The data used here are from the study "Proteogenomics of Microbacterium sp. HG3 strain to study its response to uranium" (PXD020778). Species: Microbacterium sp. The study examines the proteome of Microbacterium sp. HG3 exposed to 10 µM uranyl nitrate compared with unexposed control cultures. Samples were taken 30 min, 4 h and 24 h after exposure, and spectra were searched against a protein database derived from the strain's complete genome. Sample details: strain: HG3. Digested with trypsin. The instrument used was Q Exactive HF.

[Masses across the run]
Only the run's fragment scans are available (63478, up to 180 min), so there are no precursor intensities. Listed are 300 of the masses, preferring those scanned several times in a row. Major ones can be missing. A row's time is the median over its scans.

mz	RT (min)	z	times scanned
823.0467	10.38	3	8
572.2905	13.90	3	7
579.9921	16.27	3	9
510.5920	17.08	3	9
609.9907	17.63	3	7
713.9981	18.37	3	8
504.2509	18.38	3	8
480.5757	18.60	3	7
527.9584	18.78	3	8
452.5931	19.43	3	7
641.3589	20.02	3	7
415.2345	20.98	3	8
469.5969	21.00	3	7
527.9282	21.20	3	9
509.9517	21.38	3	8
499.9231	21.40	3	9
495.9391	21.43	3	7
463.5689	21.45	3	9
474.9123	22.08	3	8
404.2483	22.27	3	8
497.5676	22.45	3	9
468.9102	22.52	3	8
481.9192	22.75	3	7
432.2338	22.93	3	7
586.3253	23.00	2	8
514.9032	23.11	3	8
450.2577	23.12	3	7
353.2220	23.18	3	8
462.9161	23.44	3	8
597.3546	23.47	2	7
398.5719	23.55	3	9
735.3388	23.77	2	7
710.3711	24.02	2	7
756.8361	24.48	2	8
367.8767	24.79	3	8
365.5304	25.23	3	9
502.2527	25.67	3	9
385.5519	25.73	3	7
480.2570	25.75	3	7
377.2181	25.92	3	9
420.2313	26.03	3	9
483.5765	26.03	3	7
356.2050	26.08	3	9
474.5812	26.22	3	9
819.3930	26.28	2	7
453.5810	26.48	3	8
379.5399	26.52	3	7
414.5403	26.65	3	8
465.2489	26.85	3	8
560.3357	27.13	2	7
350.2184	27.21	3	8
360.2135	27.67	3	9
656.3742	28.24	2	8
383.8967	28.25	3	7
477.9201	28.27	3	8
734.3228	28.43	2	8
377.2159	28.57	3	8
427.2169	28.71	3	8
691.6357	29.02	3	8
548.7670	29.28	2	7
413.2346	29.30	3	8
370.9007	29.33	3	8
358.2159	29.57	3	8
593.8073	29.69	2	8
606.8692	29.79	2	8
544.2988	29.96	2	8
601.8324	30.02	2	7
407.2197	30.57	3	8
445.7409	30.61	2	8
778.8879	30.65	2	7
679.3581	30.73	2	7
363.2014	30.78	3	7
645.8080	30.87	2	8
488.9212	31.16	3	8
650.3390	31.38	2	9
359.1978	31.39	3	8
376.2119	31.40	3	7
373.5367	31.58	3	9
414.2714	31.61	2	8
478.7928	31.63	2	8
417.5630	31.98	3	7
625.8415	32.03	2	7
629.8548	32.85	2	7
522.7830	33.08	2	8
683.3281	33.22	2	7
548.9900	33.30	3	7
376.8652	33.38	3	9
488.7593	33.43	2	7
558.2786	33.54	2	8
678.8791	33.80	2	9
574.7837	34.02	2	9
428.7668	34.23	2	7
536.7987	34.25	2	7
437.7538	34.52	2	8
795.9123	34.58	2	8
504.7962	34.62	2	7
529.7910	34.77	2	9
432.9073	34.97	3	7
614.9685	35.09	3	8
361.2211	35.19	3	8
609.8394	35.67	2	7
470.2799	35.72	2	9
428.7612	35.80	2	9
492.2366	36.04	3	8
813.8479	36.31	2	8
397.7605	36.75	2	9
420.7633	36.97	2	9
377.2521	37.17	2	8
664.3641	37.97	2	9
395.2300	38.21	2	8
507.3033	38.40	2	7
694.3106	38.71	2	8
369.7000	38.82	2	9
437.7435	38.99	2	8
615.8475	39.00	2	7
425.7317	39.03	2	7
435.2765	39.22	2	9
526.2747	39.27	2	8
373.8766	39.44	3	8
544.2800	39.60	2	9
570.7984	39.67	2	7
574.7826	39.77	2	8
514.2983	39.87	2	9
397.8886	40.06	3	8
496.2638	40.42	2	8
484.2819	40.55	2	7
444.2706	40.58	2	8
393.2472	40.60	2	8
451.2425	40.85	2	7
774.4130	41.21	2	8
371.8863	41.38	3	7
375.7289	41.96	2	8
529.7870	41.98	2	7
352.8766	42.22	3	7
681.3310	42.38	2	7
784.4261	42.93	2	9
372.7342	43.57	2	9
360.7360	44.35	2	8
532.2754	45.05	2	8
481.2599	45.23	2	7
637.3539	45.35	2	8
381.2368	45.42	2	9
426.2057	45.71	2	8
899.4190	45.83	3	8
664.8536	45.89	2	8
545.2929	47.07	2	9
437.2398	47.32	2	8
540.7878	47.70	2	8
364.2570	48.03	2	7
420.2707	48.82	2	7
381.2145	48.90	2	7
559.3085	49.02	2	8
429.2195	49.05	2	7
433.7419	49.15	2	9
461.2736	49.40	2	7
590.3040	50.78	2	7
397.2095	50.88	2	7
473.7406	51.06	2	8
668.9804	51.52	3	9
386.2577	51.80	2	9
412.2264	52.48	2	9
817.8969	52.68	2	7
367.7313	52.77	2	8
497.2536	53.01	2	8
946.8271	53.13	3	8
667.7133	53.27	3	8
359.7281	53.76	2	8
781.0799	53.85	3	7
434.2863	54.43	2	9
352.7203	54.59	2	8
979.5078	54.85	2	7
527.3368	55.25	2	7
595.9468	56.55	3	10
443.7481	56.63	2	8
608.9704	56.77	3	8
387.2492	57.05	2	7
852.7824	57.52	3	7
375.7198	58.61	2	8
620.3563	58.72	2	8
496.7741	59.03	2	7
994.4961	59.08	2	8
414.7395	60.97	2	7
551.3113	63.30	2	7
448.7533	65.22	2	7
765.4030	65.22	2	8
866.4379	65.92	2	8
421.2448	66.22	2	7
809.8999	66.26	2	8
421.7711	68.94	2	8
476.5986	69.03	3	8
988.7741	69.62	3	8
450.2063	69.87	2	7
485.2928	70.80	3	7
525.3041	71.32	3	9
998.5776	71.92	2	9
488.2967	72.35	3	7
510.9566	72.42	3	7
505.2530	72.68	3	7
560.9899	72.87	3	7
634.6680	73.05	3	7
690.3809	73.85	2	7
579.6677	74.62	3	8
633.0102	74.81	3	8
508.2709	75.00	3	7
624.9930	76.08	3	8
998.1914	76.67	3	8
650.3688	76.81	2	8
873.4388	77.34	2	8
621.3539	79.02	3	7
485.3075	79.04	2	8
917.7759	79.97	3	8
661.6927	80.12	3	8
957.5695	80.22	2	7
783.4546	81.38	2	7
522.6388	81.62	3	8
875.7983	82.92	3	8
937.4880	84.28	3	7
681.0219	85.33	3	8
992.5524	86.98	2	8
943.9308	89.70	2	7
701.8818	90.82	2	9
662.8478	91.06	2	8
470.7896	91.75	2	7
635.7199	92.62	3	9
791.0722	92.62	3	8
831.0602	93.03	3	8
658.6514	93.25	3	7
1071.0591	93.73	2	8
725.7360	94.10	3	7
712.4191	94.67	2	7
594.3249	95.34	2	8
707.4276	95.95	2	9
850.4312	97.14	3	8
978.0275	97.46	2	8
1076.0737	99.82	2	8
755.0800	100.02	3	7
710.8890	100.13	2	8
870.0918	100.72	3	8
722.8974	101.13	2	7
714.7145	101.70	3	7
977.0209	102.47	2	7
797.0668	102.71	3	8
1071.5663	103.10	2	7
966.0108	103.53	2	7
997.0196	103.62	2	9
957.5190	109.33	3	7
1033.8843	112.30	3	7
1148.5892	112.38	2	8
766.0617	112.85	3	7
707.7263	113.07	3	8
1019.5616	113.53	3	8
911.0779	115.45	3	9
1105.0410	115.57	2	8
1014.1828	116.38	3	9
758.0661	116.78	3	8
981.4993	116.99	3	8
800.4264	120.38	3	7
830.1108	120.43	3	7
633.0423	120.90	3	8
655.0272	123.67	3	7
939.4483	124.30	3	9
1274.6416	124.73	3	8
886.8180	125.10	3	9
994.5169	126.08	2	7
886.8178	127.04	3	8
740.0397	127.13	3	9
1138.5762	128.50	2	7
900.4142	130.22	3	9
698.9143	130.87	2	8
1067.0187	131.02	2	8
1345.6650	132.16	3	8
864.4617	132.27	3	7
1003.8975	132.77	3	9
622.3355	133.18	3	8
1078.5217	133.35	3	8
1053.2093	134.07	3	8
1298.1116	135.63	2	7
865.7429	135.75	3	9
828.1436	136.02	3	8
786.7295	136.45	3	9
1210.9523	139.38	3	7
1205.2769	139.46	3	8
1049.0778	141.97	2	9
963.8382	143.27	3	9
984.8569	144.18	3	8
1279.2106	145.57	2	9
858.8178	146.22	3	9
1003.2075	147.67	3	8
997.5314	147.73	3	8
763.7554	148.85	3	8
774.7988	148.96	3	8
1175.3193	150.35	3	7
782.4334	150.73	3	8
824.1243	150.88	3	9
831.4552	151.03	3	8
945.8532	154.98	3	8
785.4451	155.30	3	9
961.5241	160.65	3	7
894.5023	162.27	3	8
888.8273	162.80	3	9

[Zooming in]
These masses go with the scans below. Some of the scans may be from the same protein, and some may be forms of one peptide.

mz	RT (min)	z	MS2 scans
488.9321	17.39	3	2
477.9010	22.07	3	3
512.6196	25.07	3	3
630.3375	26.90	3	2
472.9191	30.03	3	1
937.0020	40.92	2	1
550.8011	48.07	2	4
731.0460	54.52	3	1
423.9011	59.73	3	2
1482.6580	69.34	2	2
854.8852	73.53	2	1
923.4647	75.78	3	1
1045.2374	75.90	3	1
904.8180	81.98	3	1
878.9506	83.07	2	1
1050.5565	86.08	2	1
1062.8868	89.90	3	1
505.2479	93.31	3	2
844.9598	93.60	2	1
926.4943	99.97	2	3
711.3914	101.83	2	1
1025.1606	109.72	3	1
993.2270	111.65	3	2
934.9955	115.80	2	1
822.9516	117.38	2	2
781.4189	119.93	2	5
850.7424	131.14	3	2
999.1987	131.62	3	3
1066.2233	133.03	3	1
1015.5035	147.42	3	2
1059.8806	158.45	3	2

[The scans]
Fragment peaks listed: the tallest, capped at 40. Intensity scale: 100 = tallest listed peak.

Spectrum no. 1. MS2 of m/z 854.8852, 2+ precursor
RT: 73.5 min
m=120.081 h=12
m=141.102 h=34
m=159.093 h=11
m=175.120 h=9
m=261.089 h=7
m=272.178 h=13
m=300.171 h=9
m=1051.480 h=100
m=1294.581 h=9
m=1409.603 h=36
Best candidate: LWDGGEPGPYADFER - 0.90
What each peak is: [(1051.480, "y9+"), (1409.603, "y13+"), (272.178, "a2+"), (120.081, "imm(F)"), (159.093, "imm(W)"), (1294.581, "y12+"), (300.171, "b2+"), (175.120, "y1+")]

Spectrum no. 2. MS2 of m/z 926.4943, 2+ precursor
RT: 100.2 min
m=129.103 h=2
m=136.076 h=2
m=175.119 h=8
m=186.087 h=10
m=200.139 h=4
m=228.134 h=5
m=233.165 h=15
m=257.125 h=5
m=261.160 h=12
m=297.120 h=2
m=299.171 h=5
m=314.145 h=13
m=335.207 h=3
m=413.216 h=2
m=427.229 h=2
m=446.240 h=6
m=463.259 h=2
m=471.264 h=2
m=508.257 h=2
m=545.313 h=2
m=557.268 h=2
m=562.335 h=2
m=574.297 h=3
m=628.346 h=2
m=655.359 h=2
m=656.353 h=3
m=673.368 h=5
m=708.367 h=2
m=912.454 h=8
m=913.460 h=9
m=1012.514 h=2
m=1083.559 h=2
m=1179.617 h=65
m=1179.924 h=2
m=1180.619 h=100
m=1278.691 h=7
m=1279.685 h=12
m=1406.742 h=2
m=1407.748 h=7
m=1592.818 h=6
Best candidate: FLGQQVPAVGFSLGFER - 0.98
What each peak is: [(1179.617, "y11+"), (233.165, "a2+"), (314.145, "internal-GQQ"), (261.160, "b2+"), (186.087, "internal-GQ"), (913.460, "y8+ isotope"), (175.119, "y1+"), (912.454, "y8+"), (1278.691, "y12+"), (446.240, "b4+"), (673.368, "b6+"), (257.125, "internal-QQ"), (299.171, "internal-LGQ"), (228.134, "internal-QV"), (200.139, "internal-QV-CO"), (574.297, "b5+"), (1406.742, "y13+"), (557.268, "b5-NH3+"), (708.367, "y6+"), (413.216, "internal-GQQV"), (508.257, "y4+"), (655.359, "b6-H2O+"), (427.229, "internal-LGQQ")]

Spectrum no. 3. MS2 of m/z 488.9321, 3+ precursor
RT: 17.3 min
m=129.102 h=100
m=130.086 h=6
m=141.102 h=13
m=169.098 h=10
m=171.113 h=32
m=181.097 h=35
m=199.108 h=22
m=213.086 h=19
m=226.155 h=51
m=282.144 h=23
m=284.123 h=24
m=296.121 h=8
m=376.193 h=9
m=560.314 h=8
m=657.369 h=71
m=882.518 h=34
Best candidate: PTTPDAPKPALGGSR - 0.90
What each peak is: [(657.369, "y7+"), (226.155, "internal-PK"), (181.097, "b2-H2O+"), (882.518, "y9+"), (171.113, "a2+"), (284.123, "internal-PDA"), (282.144, "b3-H2O+"), (199.108, "b2+"), (213.086, "internal-PD"), (141.102, "internal-AP-CO"), (169.098, "internal-AP"), (376.193, "y4+"), (560.314, "y6+")]

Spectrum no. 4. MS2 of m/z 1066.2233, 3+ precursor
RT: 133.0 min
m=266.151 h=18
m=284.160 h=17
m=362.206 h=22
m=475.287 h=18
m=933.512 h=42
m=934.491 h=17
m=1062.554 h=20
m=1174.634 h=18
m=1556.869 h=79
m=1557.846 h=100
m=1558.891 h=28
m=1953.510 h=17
Best candidate: QQTFLEMIASENFVPVSVLQSQGSVLTNK with an M+2 precursor - 0.40; else QRGFLEM(+15.99)IASENFVPVSVLQSQGSVLTNK with an M+2 precursor - 0.15
More than one sequence is compatible with the scan.
What each peak is under the best match: [(1556.869, "y15+"), (933.512, "y9+"), (362.206, "y3+"), (475.287, "y4+"), (266.151, "internal-PVS-H2O"), (1174.634, "y11+"), (284.160, "internal-PVS")]

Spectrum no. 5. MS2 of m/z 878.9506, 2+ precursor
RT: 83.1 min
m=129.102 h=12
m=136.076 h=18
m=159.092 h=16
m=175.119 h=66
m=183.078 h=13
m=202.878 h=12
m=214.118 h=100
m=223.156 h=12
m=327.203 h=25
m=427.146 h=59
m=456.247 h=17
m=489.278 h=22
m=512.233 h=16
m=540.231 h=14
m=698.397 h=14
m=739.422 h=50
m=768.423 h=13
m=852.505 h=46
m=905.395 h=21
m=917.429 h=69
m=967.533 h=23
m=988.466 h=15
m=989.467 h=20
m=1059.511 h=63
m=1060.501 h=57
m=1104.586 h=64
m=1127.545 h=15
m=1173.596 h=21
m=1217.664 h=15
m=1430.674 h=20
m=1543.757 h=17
Best candidate: (-17.03)-QAEDLLHDIHITVNR - 0.99
What each peak is: [(214.118, "internal-VN"), (175.119, "y1+"), (1104.586, "y9+"), (427.146, "b4+"), (739.422, "y6+"), (852.505, "y7+"), (967.533, "y8+"), (489.278, "y4+"), (905.395, "b8+"), (512.233, "a5+"), (1217.664, "y10+"), (540.231, "b5+"), (183.078, "b2+")]

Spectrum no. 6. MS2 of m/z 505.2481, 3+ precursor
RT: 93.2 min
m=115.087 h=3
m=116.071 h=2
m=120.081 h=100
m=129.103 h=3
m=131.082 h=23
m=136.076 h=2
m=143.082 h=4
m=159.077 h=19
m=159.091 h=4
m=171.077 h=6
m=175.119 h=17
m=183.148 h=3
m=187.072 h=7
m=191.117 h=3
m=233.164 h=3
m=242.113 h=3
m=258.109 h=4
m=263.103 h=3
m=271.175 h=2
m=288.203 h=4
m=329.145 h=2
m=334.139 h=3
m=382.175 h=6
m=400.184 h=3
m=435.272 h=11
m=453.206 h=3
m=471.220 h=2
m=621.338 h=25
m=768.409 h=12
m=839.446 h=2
Best candidate: SASTAAADAFDAFLR - 0.99
What each peak is: [(120.081, "imm(F)"), (621.338, "y5+"), (131.082, "a2+"), (159.077, "b2+"), (175.119, "y1+"), (768.409, "y6+"), (435.272, "y3+"), (187.072, "internal-AD"), (143.082, "internal-AA"), (258.109, "internal-AAD"), (288.203, "y2+"), (334.139, "internal-DAF"), (115.087, "internal-AA-CO"), (263.103, "internal-FD"), (400.184, "b5-H2O+"), (329.145, "b4-H2O+"), (271.175, "y2-NH3+"), (839.446, "y7+"), (471.220, "b6-H2O+")]

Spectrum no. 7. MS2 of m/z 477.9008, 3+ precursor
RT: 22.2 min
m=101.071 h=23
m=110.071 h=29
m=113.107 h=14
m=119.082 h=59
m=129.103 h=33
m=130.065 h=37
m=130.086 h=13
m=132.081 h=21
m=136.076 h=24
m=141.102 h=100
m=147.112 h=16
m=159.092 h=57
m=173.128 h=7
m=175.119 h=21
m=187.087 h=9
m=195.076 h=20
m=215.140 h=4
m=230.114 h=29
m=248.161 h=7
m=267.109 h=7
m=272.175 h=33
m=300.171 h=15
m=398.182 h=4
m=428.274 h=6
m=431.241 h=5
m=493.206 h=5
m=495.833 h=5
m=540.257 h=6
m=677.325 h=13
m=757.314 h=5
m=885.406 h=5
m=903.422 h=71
Best candidate: IWTQPEHEYTK - 0.99
What each peak is: [(903.422, "y7+"), (159.092, "imm(W)"), (272.175, "a2+"), (129.103, "y1-H2O+"), (110.071, "imm(H)"), (230.114, "internal-TQ"), (136.076, "imm(Y)"), (101.071, "imm(Q)"), (147.112, "y1+"), (300.171, "b2+"), (130.086, "y1-NH3+"), (677.325, "y5+"), (248.161, "y2+"), (267.109, "internal-EH"), (885.406, "y7-H2O+"), (493.206, "internal-PEHE"), (757.314, "internal-PEHEYT")]

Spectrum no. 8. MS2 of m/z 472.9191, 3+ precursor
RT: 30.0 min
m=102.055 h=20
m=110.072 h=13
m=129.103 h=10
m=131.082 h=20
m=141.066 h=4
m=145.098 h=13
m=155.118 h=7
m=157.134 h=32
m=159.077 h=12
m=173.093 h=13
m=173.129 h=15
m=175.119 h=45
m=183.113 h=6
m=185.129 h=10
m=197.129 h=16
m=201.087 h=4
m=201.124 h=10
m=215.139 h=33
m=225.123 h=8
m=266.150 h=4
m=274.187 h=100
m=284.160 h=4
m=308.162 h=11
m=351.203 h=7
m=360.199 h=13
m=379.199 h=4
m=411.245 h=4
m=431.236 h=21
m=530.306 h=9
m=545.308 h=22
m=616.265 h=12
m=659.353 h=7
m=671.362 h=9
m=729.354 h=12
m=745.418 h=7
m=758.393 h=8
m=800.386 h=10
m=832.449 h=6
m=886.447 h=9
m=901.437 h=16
Best candidate: MRPTSLAEVAGQR with an M+1 precursor - 0.90
What each peak is: [(175.119, "y1+"), (431.236, "y4+"), (102.055, "imm(E)"), (360.199, "y3+"), (886.447, "b8+"), (530.306, "y5+"), (659.353, "y6+")]

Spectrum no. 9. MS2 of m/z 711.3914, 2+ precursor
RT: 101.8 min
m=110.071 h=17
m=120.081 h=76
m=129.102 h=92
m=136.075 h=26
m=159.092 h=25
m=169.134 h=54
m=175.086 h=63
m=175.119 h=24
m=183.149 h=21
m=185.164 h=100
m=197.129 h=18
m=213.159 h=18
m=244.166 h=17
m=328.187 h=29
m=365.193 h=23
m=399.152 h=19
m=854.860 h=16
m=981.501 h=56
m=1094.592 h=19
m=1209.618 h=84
Best candidate: VLDPAVHAELTTR - 0.90
What each peak is: [(185.164, "a2+"), (1209.618, "y11+"), (328.187, "b3+"), (175.119, "y1+"), (1094.592, "y10+"), (213.159, "b2+"), (110.071, "imm(H)")]

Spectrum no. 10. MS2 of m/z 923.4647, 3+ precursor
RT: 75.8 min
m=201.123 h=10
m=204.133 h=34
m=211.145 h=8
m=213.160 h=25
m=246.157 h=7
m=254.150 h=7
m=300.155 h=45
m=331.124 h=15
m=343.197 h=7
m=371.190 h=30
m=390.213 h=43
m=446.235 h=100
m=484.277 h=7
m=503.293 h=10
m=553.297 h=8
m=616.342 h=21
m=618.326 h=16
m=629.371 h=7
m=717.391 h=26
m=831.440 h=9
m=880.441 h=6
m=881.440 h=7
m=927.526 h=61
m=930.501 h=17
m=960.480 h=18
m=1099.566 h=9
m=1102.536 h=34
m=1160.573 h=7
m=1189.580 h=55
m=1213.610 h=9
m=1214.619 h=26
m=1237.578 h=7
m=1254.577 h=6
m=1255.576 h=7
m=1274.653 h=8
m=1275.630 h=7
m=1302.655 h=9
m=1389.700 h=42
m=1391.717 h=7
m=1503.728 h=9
Best candidate: no peptide assigned
Part of the spectrum fits: MLNGLHDVTDGTVTVNGDPITGIPSSR (3+, m/z 922.80): y4+ 446.235, y6+ 616.342, y7+ 717.391, y9+ 927.526, y12+ 1213.610, b12+ 1254.577

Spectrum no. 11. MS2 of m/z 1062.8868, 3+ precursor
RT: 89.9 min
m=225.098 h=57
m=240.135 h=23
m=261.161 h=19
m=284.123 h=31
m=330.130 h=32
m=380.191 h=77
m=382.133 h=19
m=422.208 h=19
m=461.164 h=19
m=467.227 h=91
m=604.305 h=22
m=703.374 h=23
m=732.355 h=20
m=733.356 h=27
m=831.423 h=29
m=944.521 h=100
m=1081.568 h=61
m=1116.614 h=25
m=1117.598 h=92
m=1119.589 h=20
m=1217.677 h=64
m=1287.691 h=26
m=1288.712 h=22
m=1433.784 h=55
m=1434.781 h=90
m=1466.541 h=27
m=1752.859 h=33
Best candidate: LEHSPGAQFGLAEISVDPAALHGAITGLQER with an M+2 precursor - 0.55
What each peak is: [(944.521, "y9+"), (467.227, "b4+"), (1434.781, "y14+ isotope"), (380.191, "b3+"), (1081.568, "y10+"), (1433.784, "y14+"), (284.123, "internal-DPA"), (240.135, "internal-PAA"), (703.374, "y6+")]

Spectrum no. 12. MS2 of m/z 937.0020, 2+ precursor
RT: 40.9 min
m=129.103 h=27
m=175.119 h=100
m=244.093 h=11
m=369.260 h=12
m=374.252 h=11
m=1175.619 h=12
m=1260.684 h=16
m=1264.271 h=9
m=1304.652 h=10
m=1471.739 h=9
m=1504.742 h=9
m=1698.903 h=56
Best candidate: VLRAEEAQAMIASEAKR - 0.90
What each peak is: [(175.119, "y1+"), (369.260, "b3+"), (1175.619, "y11+"), (374.252, "y3+"), (1304.652, "y12+"), (1504.742, "y14+")]

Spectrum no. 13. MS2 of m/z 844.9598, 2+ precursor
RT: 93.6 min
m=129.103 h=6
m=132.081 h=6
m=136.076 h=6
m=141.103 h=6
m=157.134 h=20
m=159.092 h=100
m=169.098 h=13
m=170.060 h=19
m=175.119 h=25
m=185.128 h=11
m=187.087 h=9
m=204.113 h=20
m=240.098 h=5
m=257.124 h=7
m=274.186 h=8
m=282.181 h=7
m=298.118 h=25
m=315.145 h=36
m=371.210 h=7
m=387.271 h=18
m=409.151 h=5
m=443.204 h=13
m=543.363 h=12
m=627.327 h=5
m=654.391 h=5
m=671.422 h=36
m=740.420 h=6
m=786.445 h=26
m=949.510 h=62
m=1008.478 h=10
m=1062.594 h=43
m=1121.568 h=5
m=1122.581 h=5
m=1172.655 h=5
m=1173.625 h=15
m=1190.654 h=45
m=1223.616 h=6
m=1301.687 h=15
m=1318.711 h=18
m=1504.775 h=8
Best candidate: AIWQQLYDQGVLVR - 0.99
What each peak is: [(159.092, "imm(W)"), (949.510, "y8+"), (1190.654, "y10+"), (1062.594, "y9+"), (315.145, "internal-WQ"), (671.422, "y6+"), (786.445, "y7+"), (175.119, "y1+"), (157.134, "a2+"), (1318.711, "y11+"), (387.271, "y3+"), (1173.625, "y10-NH3+"), (1301.687, "y11-NH3+"), (443.204, "internal-WQQ"), (543.363, "y5+"), (185.128, "b2+"), (274.186, "y2+"), (1504.775, "y12+"), (257.124, "internal-QQ"), (371.210, "b3+"), (136.076, "imm(Y)"), (740.420, "b6+"), (654.391, "y6-NH3+"), (1172.655, "y10-H2O+"), (627.327, "b5+")]

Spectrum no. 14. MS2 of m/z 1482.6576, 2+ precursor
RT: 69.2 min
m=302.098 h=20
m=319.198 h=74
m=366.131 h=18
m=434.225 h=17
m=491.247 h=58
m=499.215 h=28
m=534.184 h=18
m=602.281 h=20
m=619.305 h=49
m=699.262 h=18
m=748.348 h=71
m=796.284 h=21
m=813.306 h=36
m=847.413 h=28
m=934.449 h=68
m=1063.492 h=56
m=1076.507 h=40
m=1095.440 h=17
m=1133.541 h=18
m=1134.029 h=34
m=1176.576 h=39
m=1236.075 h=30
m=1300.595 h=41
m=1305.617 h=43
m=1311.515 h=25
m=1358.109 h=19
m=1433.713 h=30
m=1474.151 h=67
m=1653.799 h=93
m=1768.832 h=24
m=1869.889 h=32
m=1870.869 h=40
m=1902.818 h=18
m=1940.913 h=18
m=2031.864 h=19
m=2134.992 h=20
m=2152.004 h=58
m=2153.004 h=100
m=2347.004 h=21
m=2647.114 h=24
Best candidate: SYDEGFNPNATDGYKEIESVEQGDTAK - 0.99
What each peak is: [(2153.004, "y20+ isotope"), (1653.799, "y15+"), (319.198, "y3+"), (748.348, "y7+"), (934.449, "y9+"), (1474.151, "precursor-NH3++"), (2152.004, "y20+"), (491.247, "y5+"), (1063.492, "y10+"), (619.305, "y6+"), (1305.617, "y12+"), (1076.507, "y20++"), (1176.576, "y11+"), (813.306, "b7+"), (1869.889, "y17+"), (1433.713, "y13+"), (847.413, "y8+"), (499.215, "internal-PNATD"), (1311.515, "b12+"), (1768.832, "y16+"), (796.284, "b7-NH3+"), (302.098, "internal-DEG"), (2134.992, "y20-NH3+"), (602.281, "y6-NH3+"), (366.131, "b3+"), (1940.913, "y18+"), (699.262, "b6+"), (534.184, "b5-H2O+"), (1095.440, "b10+"), (434.225, "y4+")]

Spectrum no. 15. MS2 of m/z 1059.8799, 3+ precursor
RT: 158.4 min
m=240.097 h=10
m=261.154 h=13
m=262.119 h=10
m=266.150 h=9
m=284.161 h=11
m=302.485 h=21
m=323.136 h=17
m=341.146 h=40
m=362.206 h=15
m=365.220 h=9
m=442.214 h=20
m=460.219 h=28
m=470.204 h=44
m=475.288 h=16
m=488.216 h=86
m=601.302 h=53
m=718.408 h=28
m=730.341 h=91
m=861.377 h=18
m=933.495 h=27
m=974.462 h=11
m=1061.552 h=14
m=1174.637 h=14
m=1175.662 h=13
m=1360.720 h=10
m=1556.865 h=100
Best candidate: (-17.03)-QQTFLEMIASENFVPVSVLQSQGSVLTNK - 0.99
What each peak is: [(1556.865, "y15+"), (730.341, "b6+"), (488.216, "b4+"), (601.302, "b5+"), (470.204, "b4-H2O+"), (341.146, "b3+"), (460.219, "a4+"), (718.408, "y7+"), (933.495, "y9+"), (861.377, "b7+"), (323.136, "b3-H2O+"), (475.288, "y4+"), (362.206, "y3+"), (1061.552, "y10+"), (1174.637, "y11+"), (261.154, "y2+"), (284.161, "internal-PVS"), (974.462, "b8+"), (240.097, "b2+"), (1360.720, "y13+"), (262.119, "internal-NF"), (266.150, "internal-PVS-H2O")]

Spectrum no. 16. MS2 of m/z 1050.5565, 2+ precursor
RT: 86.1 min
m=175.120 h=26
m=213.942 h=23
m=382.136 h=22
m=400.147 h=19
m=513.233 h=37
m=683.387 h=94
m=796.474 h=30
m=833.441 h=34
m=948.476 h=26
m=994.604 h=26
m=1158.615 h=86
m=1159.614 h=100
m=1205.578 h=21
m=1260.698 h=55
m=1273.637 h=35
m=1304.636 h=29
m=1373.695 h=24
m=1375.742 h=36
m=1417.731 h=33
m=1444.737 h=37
Best candidate: (-17.03)-QSGSGLVLDHEVVLPVGTGPR - 0.90
What each peak is: [(683.387, "y7+"), (1260.698, "y12+"), (513.233, "b6+"), (1375.742, "y13+"), (1417.731, "b14+"), (796.474, "y8+"), (1304.636, "b13+"), (994.604, "y10+"), (175.120, "y1+"), (382.136, "b5-H2O+"), (1205.578, "b12+"), (400.147, "b5+")]

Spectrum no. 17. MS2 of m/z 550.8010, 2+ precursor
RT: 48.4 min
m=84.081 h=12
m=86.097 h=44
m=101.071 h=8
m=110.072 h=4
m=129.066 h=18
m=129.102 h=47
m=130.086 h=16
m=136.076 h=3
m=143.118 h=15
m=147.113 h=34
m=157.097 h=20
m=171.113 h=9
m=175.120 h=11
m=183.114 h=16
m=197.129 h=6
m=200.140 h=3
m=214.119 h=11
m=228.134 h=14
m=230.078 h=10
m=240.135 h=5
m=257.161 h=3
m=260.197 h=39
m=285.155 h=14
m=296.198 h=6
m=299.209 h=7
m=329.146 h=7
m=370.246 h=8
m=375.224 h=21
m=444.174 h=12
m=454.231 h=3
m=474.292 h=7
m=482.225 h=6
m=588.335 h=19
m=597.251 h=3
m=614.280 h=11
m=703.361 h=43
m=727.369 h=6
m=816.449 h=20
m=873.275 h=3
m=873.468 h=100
Best candidate: AGVGLDNVDIK - 0.99
What each peak is: [(873.468, "y8+"), (129.102, "y1-H2O+"), (86.097, "imm(L/I)"), (703.361, "y6+"), (260.197, "y2+"), (147.113, "y1+"), (375.224, "y3+"), (157.097, "internal-GV"), (816.449, "y7+"), (588.335, "y5+"), (129.066, "b2+"), (130.086, "y1-NH3+"), (143.118, "internal-GL-CO"), (228.134, "b3+"), (285.155, "b4+"), (84.081, "imm(K-NH3)"), (444.174, "internal-DNVD"), (214.119, "internal-NV"), (230.078, "internal-DN"), (171.113, "internal-GL"), (101.071, "a2+"), (329.146, "internal-DNV"), (474.292, "y4+"), (200.140, "a3+"), (257.161, "a4+")]

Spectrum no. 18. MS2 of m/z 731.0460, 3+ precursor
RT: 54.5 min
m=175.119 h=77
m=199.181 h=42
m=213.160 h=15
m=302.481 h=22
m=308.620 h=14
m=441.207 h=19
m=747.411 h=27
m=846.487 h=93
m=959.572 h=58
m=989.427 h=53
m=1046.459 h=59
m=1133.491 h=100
Best candidate: EPRPAPVVLVSGPEEVC(+57.02)AER - 0.90
What each peak is: [(1133.491, "y10+"), (846.487, "b8+"), (175.119, "y1+"), (1046.459, "y9+"), (959.572, "b9+"), (989.427, "y8+"), (747.411, "b7+"), (213.160, "internal-VL")]

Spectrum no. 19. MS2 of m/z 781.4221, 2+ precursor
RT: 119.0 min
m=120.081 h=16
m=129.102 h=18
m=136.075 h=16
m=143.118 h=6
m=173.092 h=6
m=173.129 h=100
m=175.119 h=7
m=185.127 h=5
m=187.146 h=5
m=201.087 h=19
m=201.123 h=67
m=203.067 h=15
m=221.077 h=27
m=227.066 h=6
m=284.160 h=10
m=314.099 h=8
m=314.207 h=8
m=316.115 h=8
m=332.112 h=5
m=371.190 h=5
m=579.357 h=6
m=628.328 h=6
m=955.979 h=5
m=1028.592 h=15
Best candidate: SILSTLVKDALAEDS - 0.90
What each peak is: [(173.129, "a2+"), (201.123, "b2+"), (221.077, "y2+"), (201.087, "internal-AE"), (203.067, "y2-H2O+"), (1028.592, "b10+"), (316.115, "internal-AED"), (314.207, "b3+"), (173.092, "internal-AE-CO"), (371.190, "internal-DALA"), (332.112, "y3-H2O+"), (185.127, "internal-AL")]

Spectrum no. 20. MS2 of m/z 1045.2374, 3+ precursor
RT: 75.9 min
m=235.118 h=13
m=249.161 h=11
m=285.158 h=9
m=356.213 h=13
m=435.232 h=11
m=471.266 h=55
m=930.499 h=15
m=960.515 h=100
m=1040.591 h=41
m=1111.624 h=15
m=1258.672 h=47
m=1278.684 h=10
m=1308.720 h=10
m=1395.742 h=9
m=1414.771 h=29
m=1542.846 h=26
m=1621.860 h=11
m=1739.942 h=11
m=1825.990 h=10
Best candidate: unknown

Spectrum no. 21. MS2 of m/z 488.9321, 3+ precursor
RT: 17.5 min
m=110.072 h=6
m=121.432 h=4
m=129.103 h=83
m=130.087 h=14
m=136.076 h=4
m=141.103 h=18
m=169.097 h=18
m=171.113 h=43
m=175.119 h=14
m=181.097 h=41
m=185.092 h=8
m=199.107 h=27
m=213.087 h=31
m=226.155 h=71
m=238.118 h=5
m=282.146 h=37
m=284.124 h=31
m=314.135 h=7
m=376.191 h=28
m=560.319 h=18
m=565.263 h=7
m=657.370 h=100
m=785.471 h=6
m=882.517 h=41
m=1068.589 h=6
The same precursor as scan 3 and at about the same time. Recurring here: that scan's b2+, y4+, y6+, y7+ and y9+.
Best candidate: PTTPDAPKPALGGSR - 0.99
What each peak is: [(657.370, "y7+"), (226.155, "internal-PK"), (171.113, "a2+"), (181.097, "b2-H2O+"), (882.517, "y9+"), (282.146, "b3-H2O+"), (284.124, "internal-PDA"), (213.087, "internal-PD"), (376.191, "y4+"), (199.107, "b2+"), (169.097, "internal-AP"), (141.103, "internal-AP-CO"), (560.319, "y6+"), (175.119, "y1+"), (185.092, "internal-PD-CO"), (314.135, "internal-TPD"), (565.263, "b6-H2O+"), (785.471, "y8+"), (1068.589, "y11+")]

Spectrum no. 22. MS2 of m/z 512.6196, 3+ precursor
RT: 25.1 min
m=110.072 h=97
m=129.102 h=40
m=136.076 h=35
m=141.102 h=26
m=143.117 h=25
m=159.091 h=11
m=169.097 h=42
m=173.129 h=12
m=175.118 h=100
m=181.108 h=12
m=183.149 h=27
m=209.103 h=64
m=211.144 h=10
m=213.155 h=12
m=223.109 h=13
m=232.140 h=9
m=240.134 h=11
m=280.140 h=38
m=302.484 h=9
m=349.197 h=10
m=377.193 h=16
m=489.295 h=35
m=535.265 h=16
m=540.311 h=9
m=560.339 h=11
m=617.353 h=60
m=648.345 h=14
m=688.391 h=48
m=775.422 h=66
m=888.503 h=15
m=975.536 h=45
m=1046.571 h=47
Best candidate: IPAAHASLSAGAWKR - 0.98
What each peak is: [(175.118, "y1+"), (110.072, "imm(H)"), (775.422, "y7+"), (209.103, "internal-AH"), (617.353, "y5+"), (688.391, "y6+"), (1046.571, "y10+"), (975.536, "y9+"), (169.097, "internal-PA"), (280.140, "internal-AAH"), (489.295, "y3+"), (183.149, "a2+"), (141.102, "internal-PA-CO"), (377.193, "internal-PAAH"), (535.265, "internal-PAAHAS"), (888.503, "y8+"), (648.345, "b7+"), (181.108, "internal-AH-CO"), (560.339, "y4+"), (159.091, "imm(W)"), (240.134, "internal-PAA"), (211.144, "b2+")]

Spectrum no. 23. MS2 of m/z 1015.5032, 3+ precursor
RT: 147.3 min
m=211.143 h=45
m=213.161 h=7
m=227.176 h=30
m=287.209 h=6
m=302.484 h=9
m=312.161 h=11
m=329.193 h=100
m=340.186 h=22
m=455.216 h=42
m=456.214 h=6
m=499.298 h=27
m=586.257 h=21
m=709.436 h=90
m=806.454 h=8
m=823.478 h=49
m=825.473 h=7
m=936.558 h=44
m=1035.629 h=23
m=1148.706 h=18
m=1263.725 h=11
Best candidate: unassigned

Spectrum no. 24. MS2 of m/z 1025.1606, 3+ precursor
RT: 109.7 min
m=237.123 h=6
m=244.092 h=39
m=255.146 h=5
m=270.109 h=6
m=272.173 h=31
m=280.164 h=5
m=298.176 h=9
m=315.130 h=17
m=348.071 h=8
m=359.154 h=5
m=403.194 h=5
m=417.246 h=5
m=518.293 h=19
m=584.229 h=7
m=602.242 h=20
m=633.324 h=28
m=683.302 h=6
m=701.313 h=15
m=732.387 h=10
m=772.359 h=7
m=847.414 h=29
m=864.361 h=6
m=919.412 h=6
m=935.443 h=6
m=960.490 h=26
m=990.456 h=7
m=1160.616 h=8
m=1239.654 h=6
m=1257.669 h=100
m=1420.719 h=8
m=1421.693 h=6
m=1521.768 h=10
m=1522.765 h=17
Best candidate: DQADTAVAFANEYGVTYPSLIDVDTAQAK - 0.99
What each peak is: [(1257.669, "y12+"), (244.092, "b2+"), (847.414, "y8+"), (633.324, "y6+"), (960.490, "y9+"), (602.242, "b6+"), (518.293, "y5+"), (315.130, "b3+"), (1522.765, "y14+ isotope"), (701.313, "b7+"), (732.387, "y7+"), (1521.768, "y14+"), (298.176, "internal-PSL"), (1160.616, "y11+"), (1420.719, "y13+"), (772.359, "b8+"), (990.456, "b10+"), (584.229, "b6-H2O+"), (919.412, "b9+"), (1239.654, "y12-H2O+"), (683.302, "b7-H2O+"), (359.154, "internal-ADTA"), (280.164, "internal-PSL-H2O"), (417.246, "y4+")]

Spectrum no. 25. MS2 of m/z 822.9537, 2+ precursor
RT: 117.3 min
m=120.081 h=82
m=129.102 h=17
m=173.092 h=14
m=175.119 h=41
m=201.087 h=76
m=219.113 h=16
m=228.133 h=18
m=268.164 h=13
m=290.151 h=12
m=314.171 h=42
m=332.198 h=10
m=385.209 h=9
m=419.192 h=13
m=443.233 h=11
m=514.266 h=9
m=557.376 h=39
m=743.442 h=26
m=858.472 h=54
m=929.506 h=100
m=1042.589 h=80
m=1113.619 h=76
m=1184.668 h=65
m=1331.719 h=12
Best candidate: EALFAALADADAVLVR - 0.99
What each peak is: [(929.506, "y9+"), (120.081, "imm(F)"), (1042.589, "y10+"), (1113.619, "y11+"), (201.087, "b2+"), (1184.668, "y12+"), (858.472, "y8+"), (314.171, "b3+"), (175.119, "y1+"), (557.376, "y5+"), (743.442, "y7+"), (219.113, "internal-FA"), (173.092, "a2+"), (1331.719, "y13+"), (290.151, "internal-FAA"), (443.233, "b4-H2O+"), (332.198, "internal-ALF"), (514.266, "b5-H2O+")]

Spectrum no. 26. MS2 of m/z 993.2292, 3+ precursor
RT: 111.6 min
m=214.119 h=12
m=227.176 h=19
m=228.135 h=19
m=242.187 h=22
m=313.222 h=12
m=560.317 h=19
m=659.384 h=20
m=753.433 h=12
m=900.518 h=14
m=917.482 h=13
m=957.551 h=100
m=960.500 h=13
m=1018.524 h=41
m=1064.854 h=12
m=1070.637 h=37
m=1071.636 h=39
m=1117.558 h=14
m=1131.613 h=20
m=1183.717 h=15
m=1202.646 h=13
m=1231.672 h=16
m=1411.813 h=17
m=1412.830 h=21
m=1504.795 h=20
Best candidate: LKAIAGAAGEDPEKNVEVLIGQLVSIGGAR with an M+2 precursor - 0.85
What each peak is: [(957.551, "y10+"), (1071.636, "y11+ isotope"), (1070.637, "y11+"), (242.187, "b2+"), (659.384, "y7+"), (1131.613, "y22-H2O++"), (228.135, "internal-IGG"), (560.317, "y6+"), (227.176, "internal-LI"), (1411.813, "y14+"), (1231.672, "y25-NH3++"), (1183.717, "y12+"), (900.518, "y9+"), (1202.646, "y24-H2O++"), (313.222, "b3+"), (214.119, "internal-NV")]

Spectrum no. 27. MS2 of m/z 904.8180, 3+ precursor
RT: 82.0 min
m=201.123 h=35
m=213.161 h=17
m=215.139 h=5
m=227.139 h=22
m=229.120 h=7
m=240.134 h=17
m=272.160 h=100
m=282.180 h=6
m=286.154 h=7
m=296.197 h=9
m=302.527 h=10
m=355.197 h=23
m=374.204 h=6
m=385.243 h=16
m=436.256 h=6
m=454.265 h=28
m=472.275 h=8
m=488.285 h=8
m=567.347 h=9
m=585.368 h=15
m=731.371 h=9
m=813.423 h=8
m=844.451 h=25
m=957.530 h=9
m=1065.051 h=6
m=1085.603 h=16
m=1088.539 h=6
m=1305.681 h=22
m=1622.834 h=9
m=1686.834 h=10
Best candidate: TAVLSLLAEKPM(+15.99)HGYQIINEIAER - 0.70; else TAVLSLLSEKPMHGYQIINEIAER - 0.20
More than one sequence is compatible with the scan.
What each peak is under the best match: [(272.160, "b3+"), (201.123, "internal-LS"), (454.265, "b5-H2O+"), (844.451, "y7+"), (355.197, "internal-EKP"), (1305.681, "y11+"), (213.161, "internal-VL"), (385.243, "b4+"), (1085.603, "y9+"), (585.368, "b6+"), (1686.834, "y14+"), (1622.834, "y14-CH4SO+"), (731.371, "y6+"), (957.530, "y8+"), (567.347, "b6-H2O+"), (488.285, "y4+"), (472.275, "b5+"), (286.154, "y2-H2O+")]

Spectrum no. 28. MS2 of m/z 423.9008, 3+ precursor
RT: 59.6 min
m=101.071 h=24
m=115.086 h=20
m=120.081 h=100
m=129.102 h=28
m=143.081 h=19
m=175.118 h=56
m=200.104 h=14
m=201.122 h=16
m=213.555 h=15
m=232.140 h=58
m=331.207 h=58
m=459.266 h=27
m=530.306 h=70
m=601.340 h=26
Best candidate: AGVDLAAAAAQVGR - 0.90
What each peak is: [(530.306, "y5+"), (232.140, "y2+"), (331.207, "y3+"), (175.118, "y1+"), (459.266, "y4+"), (601.340, "y6+"), (101.071, "a2+"), (115.086, "internal-AA-CO"), (143.081, "internal-AA"), (200.104, "internal-AQ")]

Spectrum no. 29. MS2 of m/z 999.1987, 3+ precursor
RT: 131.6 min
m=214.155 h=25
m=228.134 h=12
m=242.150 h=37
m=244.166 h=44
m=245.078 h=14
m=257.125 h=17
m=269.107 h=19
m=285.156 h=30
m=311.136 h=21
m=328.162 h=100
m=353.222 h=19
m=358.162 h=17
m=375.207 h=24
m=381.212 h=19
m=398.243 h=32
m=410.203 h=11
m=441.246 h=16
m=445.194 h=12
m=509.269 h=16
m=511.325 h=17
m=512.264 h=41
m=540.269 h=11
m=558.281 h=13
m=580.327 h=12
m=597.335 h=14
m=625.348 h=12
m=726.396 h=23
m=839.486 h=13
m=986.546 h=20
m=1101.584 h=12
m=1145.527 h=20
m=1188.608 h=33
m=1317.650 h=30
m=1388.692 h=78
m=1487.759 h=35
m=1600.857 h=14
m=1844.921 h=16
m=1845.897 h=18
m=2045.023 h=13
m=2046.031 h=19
Best candidate: AQQLGVQLLSLDELVAESDFLTIHMPK - 0.99
What each peak is: [(328.162, "b3+"), (1388.692, "y12+"), (244.166, "y2+"), (512.264, "y4+"), (242.150, "internal-QL"), (1487.759, "y13+"), (1188.608, "y10+"), (285.156, "internal-GVQ"), (1317.650, "y11+"), (214.155, "internal-QL-CO"), (375.207, "y3+"), (726.396, "y6+"), (311.136, "b3-NH3+"), (986.546, "y8+"), (269.107, "internal-HM"), (2046.031, "y18+ isotope"), (358.162, "internal-LDE"), (257.125, "internal-QQ"), (441.246, "b4+"), (1844.921, "y16+"), (245.078, "internal-DE"), (597.335, "b6+"), (1600.857, "y14+"), (2045.023, "y18+"), (839.486, "y7+"), (1101.584, "y9+"), (228.134, "internal-VQ"), (625.348, "y5+"), (445.194, "internal-SLDE")]

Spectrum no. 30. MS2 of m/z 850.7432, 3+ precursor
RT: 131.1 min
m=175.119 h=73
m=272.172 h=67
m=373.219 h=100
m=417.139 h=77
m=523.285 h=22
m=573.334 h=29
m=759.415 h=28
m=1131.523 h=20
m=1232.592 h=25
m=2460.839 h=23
Best candidate: DDWFTPSALATLTDQEWTVTPR - 0.90
What each peak is: [(373.219, "y3+"), (417.139, "b3+"), (175.119, "y1+"), (272.172, "y2+"), (573.334, "y5+"), (759.415, "y6+"), (1232.592, "y10+")]

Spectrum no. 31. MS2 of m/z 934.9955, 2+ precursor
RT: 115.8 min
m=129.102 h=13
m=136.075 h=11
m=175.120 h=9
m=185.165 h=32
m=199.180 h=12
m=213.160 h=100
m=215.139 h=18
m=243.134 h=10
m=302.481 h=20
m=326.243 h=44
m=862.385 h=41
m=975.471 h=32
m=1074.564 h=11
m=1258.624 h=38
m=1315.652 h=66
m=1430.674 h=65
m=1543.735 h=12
Best candidate: VLLIDGPSVLGWEEWR - 0.99
What each peak is: [(213.160, "b2+"), (1315.652, "y11+"), (1430.674, "y12+"), (326.243, "b3+"), (862.385, "y6+"), (1258.624, "y10+"), (185.165, "a2+"), (975.471, "y7+"), (175.120, "y1+")]

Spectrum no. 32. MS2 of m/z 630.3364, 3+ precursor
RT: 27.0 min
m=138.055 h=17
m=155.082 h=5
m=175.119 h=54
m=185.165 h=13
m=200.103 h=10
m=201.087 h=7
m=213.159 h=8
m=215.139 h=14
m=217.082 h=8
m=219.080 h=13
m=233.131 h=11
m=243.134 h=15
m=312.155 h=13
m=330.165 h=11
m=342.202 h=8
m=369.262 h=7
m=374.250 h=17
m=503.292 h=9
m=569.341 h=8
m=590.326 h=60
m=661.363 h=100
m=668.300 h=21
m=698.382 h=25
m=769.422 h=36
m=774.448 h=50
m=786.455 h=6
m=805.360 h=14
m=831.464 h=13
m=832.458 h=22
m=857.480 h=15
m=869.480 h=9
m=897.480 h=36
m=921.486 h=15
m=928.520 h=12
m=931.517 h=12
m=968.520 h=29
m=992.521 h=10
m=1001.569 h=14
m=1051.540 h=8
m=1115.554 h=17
Compared with scan 12, this peptide measures about 16.00 Da heavier. The peaks in common include scan 12's b3+, y1+ and y3+.
Best candidate: VLRAEEAQAM(+15.99)IASEAKR - 0.99
What each peak is: [(661.363, "y6+"), (590.326, "y5+"), (175.119, "y1+"), (774.448, "y7+"), (897.480, "b8+"), (769.422, "b7+"), (968.520, "b9+"), (698.382, "b6+"), (1115.554, "b10+"), (374.250, "y3+"), (921.486, "y8+"), (857.480, "y8-CH4SO+"), (219.080, "internal-AM(+15.99)"), (185.165, "a2+"), (928.520, "y9-CH4SO+"), (200.103, "internal-AQ"), (992.521, "y9+"), (869.480, "a8+"), (503.292, "y4+"), (569.341, "b5+"), (213.159, "b2+"), (217.082, "internal-SE"), (201.087, "internal-AE"), (369.262, "b3+")]

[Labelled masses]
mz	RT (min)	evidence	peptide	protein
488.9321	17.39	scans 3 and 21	PTTPDAPKPALGGSR	-
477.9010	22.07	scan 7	IWTQPEHEYTK	-
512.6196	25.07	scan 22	IPAAHASLSAGAWKR	serA
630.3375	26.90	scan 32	VLRAEEAQAM(+15.99)IASEAKR	-
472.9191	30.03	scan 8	MRPTSLAEVAGQR with an M+1 precursor	-
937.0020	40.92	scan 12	VLRAEEAQAMIASEAKR	-
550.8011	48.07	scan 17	AGVGLDNVDIK	serA
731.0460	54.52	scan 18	EPRPAPVVLVSGPEEVC(+57.02)AER	-
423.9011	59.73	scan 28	AGVDLAAAAAQVGR	PadR family transcriptional regulator (A0AAJ5VBQ6)
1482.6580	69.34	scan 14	SYDEGFNPNATDGYKEIESVEQGDTAK	-
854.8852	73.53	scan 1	LWDGGEPGPYADFER	-
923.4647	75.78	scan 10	unlabelled	-
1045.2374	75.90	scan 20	unlabelled	-
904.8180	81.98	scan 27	TAVLSLLAEKPM(+15.99)HGYQIINEIAER (uncertain)	PadR family transcriptional regulator (A0AAJ5VBQ6), if the peptide is right
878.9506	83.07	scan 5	(-17.03)-QAEDLLHDIHITVNR	Serine hydroxymethyltransferase (A0ACD4B882)
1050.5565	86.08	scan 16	(-17.03)-QSGSGLVLDHEVVLPVGTGPR	-
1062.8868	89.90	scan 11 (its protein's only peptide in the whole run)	LEHSPGAQFGLAEISVDPAALHGAITGLQER with an M+2 precursor (uncertain)	Prephenate dehydrogenase (A0AAJ5VDJ8), if the peptide is right (rests on one peptide)
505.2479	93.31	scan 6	SASTAAADAFDAFLR	hisS
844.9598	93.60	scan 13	AIWQQLYDQGVLVR	-
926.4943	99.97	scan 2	FLGQQVPAVGFSLGFER	hisS
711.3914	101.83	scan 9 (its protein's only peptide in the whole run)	VLDPAVHAELTTR	Uncharacterized protein (A0A147FBB9) (rests on one peptide)
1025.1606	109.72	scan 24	DQADTAVAFANEYGVTYPSLIDVDTAQAK	Thiol-disulfide isomerase (A0A4Y4B5P8)
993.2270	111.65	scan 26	LKAIAGAAGEDPEKNVEVLIGQLVSIGGAR with an M+2 precursor	-
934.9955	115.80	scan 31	VLLIDGPSVLGWEEWR	-
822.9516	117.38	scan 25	EALFAALADADAVLVR	serA
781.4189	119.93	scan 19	SILSTLVKDALAEDS	Thiol-disulfide isomerase (A0A4Y4B5P8)
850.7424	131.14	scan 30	DDWFTPSALATLTDQEWTVTPR	-
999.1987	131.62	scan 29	AQQLGVQLLSLDELVAESDFLTIHMPK	serA
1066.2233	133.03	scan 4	QQTFLEMIASENFVPVSVLQSQGSVLTNK with an M+2 precursor (only a guess)	Serine hydroxymethyltransferase (A0ACD4B882), if the peptide is right
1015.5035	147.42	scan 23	unlabelled	-
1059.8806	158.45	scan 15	(-17.03)-QQTFLEMIASENFVPVSVLQSQGSVLTNK	Serine hydroxymethyltransferase (A0ACD4B882)

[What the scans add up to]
- Scans 2 and 6: 2 peptides of Histidine--tRNA ligase (hisS, A0A4Y4BCP7, Microbacterium maritypicum). These scans cover residues 221-235 and 326-342 of its 425 residues.
- Scans 5 and 15: 2 peptides of Serine hydroxymethyltransferase (NMQ05_05625, A0ACD4B882, Microbacterium maritypicum). These scans cover residues 28-56 and 338-352 of its 424 residues. Scan 4 may belong here too.
- Scans 17, 22, 25 and 29: 4 peptides of Phosphoglycerate dehydrogenase (serA, A0ACD4B1K4, Microbacterium maritypicum). These scans cover residues 35-50, 72-82, 117-131 and 179-205 of its 534 residues.
- Scans 19 and 24: 2 peptides of Thiol-disulfide isomerase (MLI01_20600, A0A4Y4B5P8, Microbacterium maritypicum). These scans cover residues 138-166 and 202-216 of its 216 residues.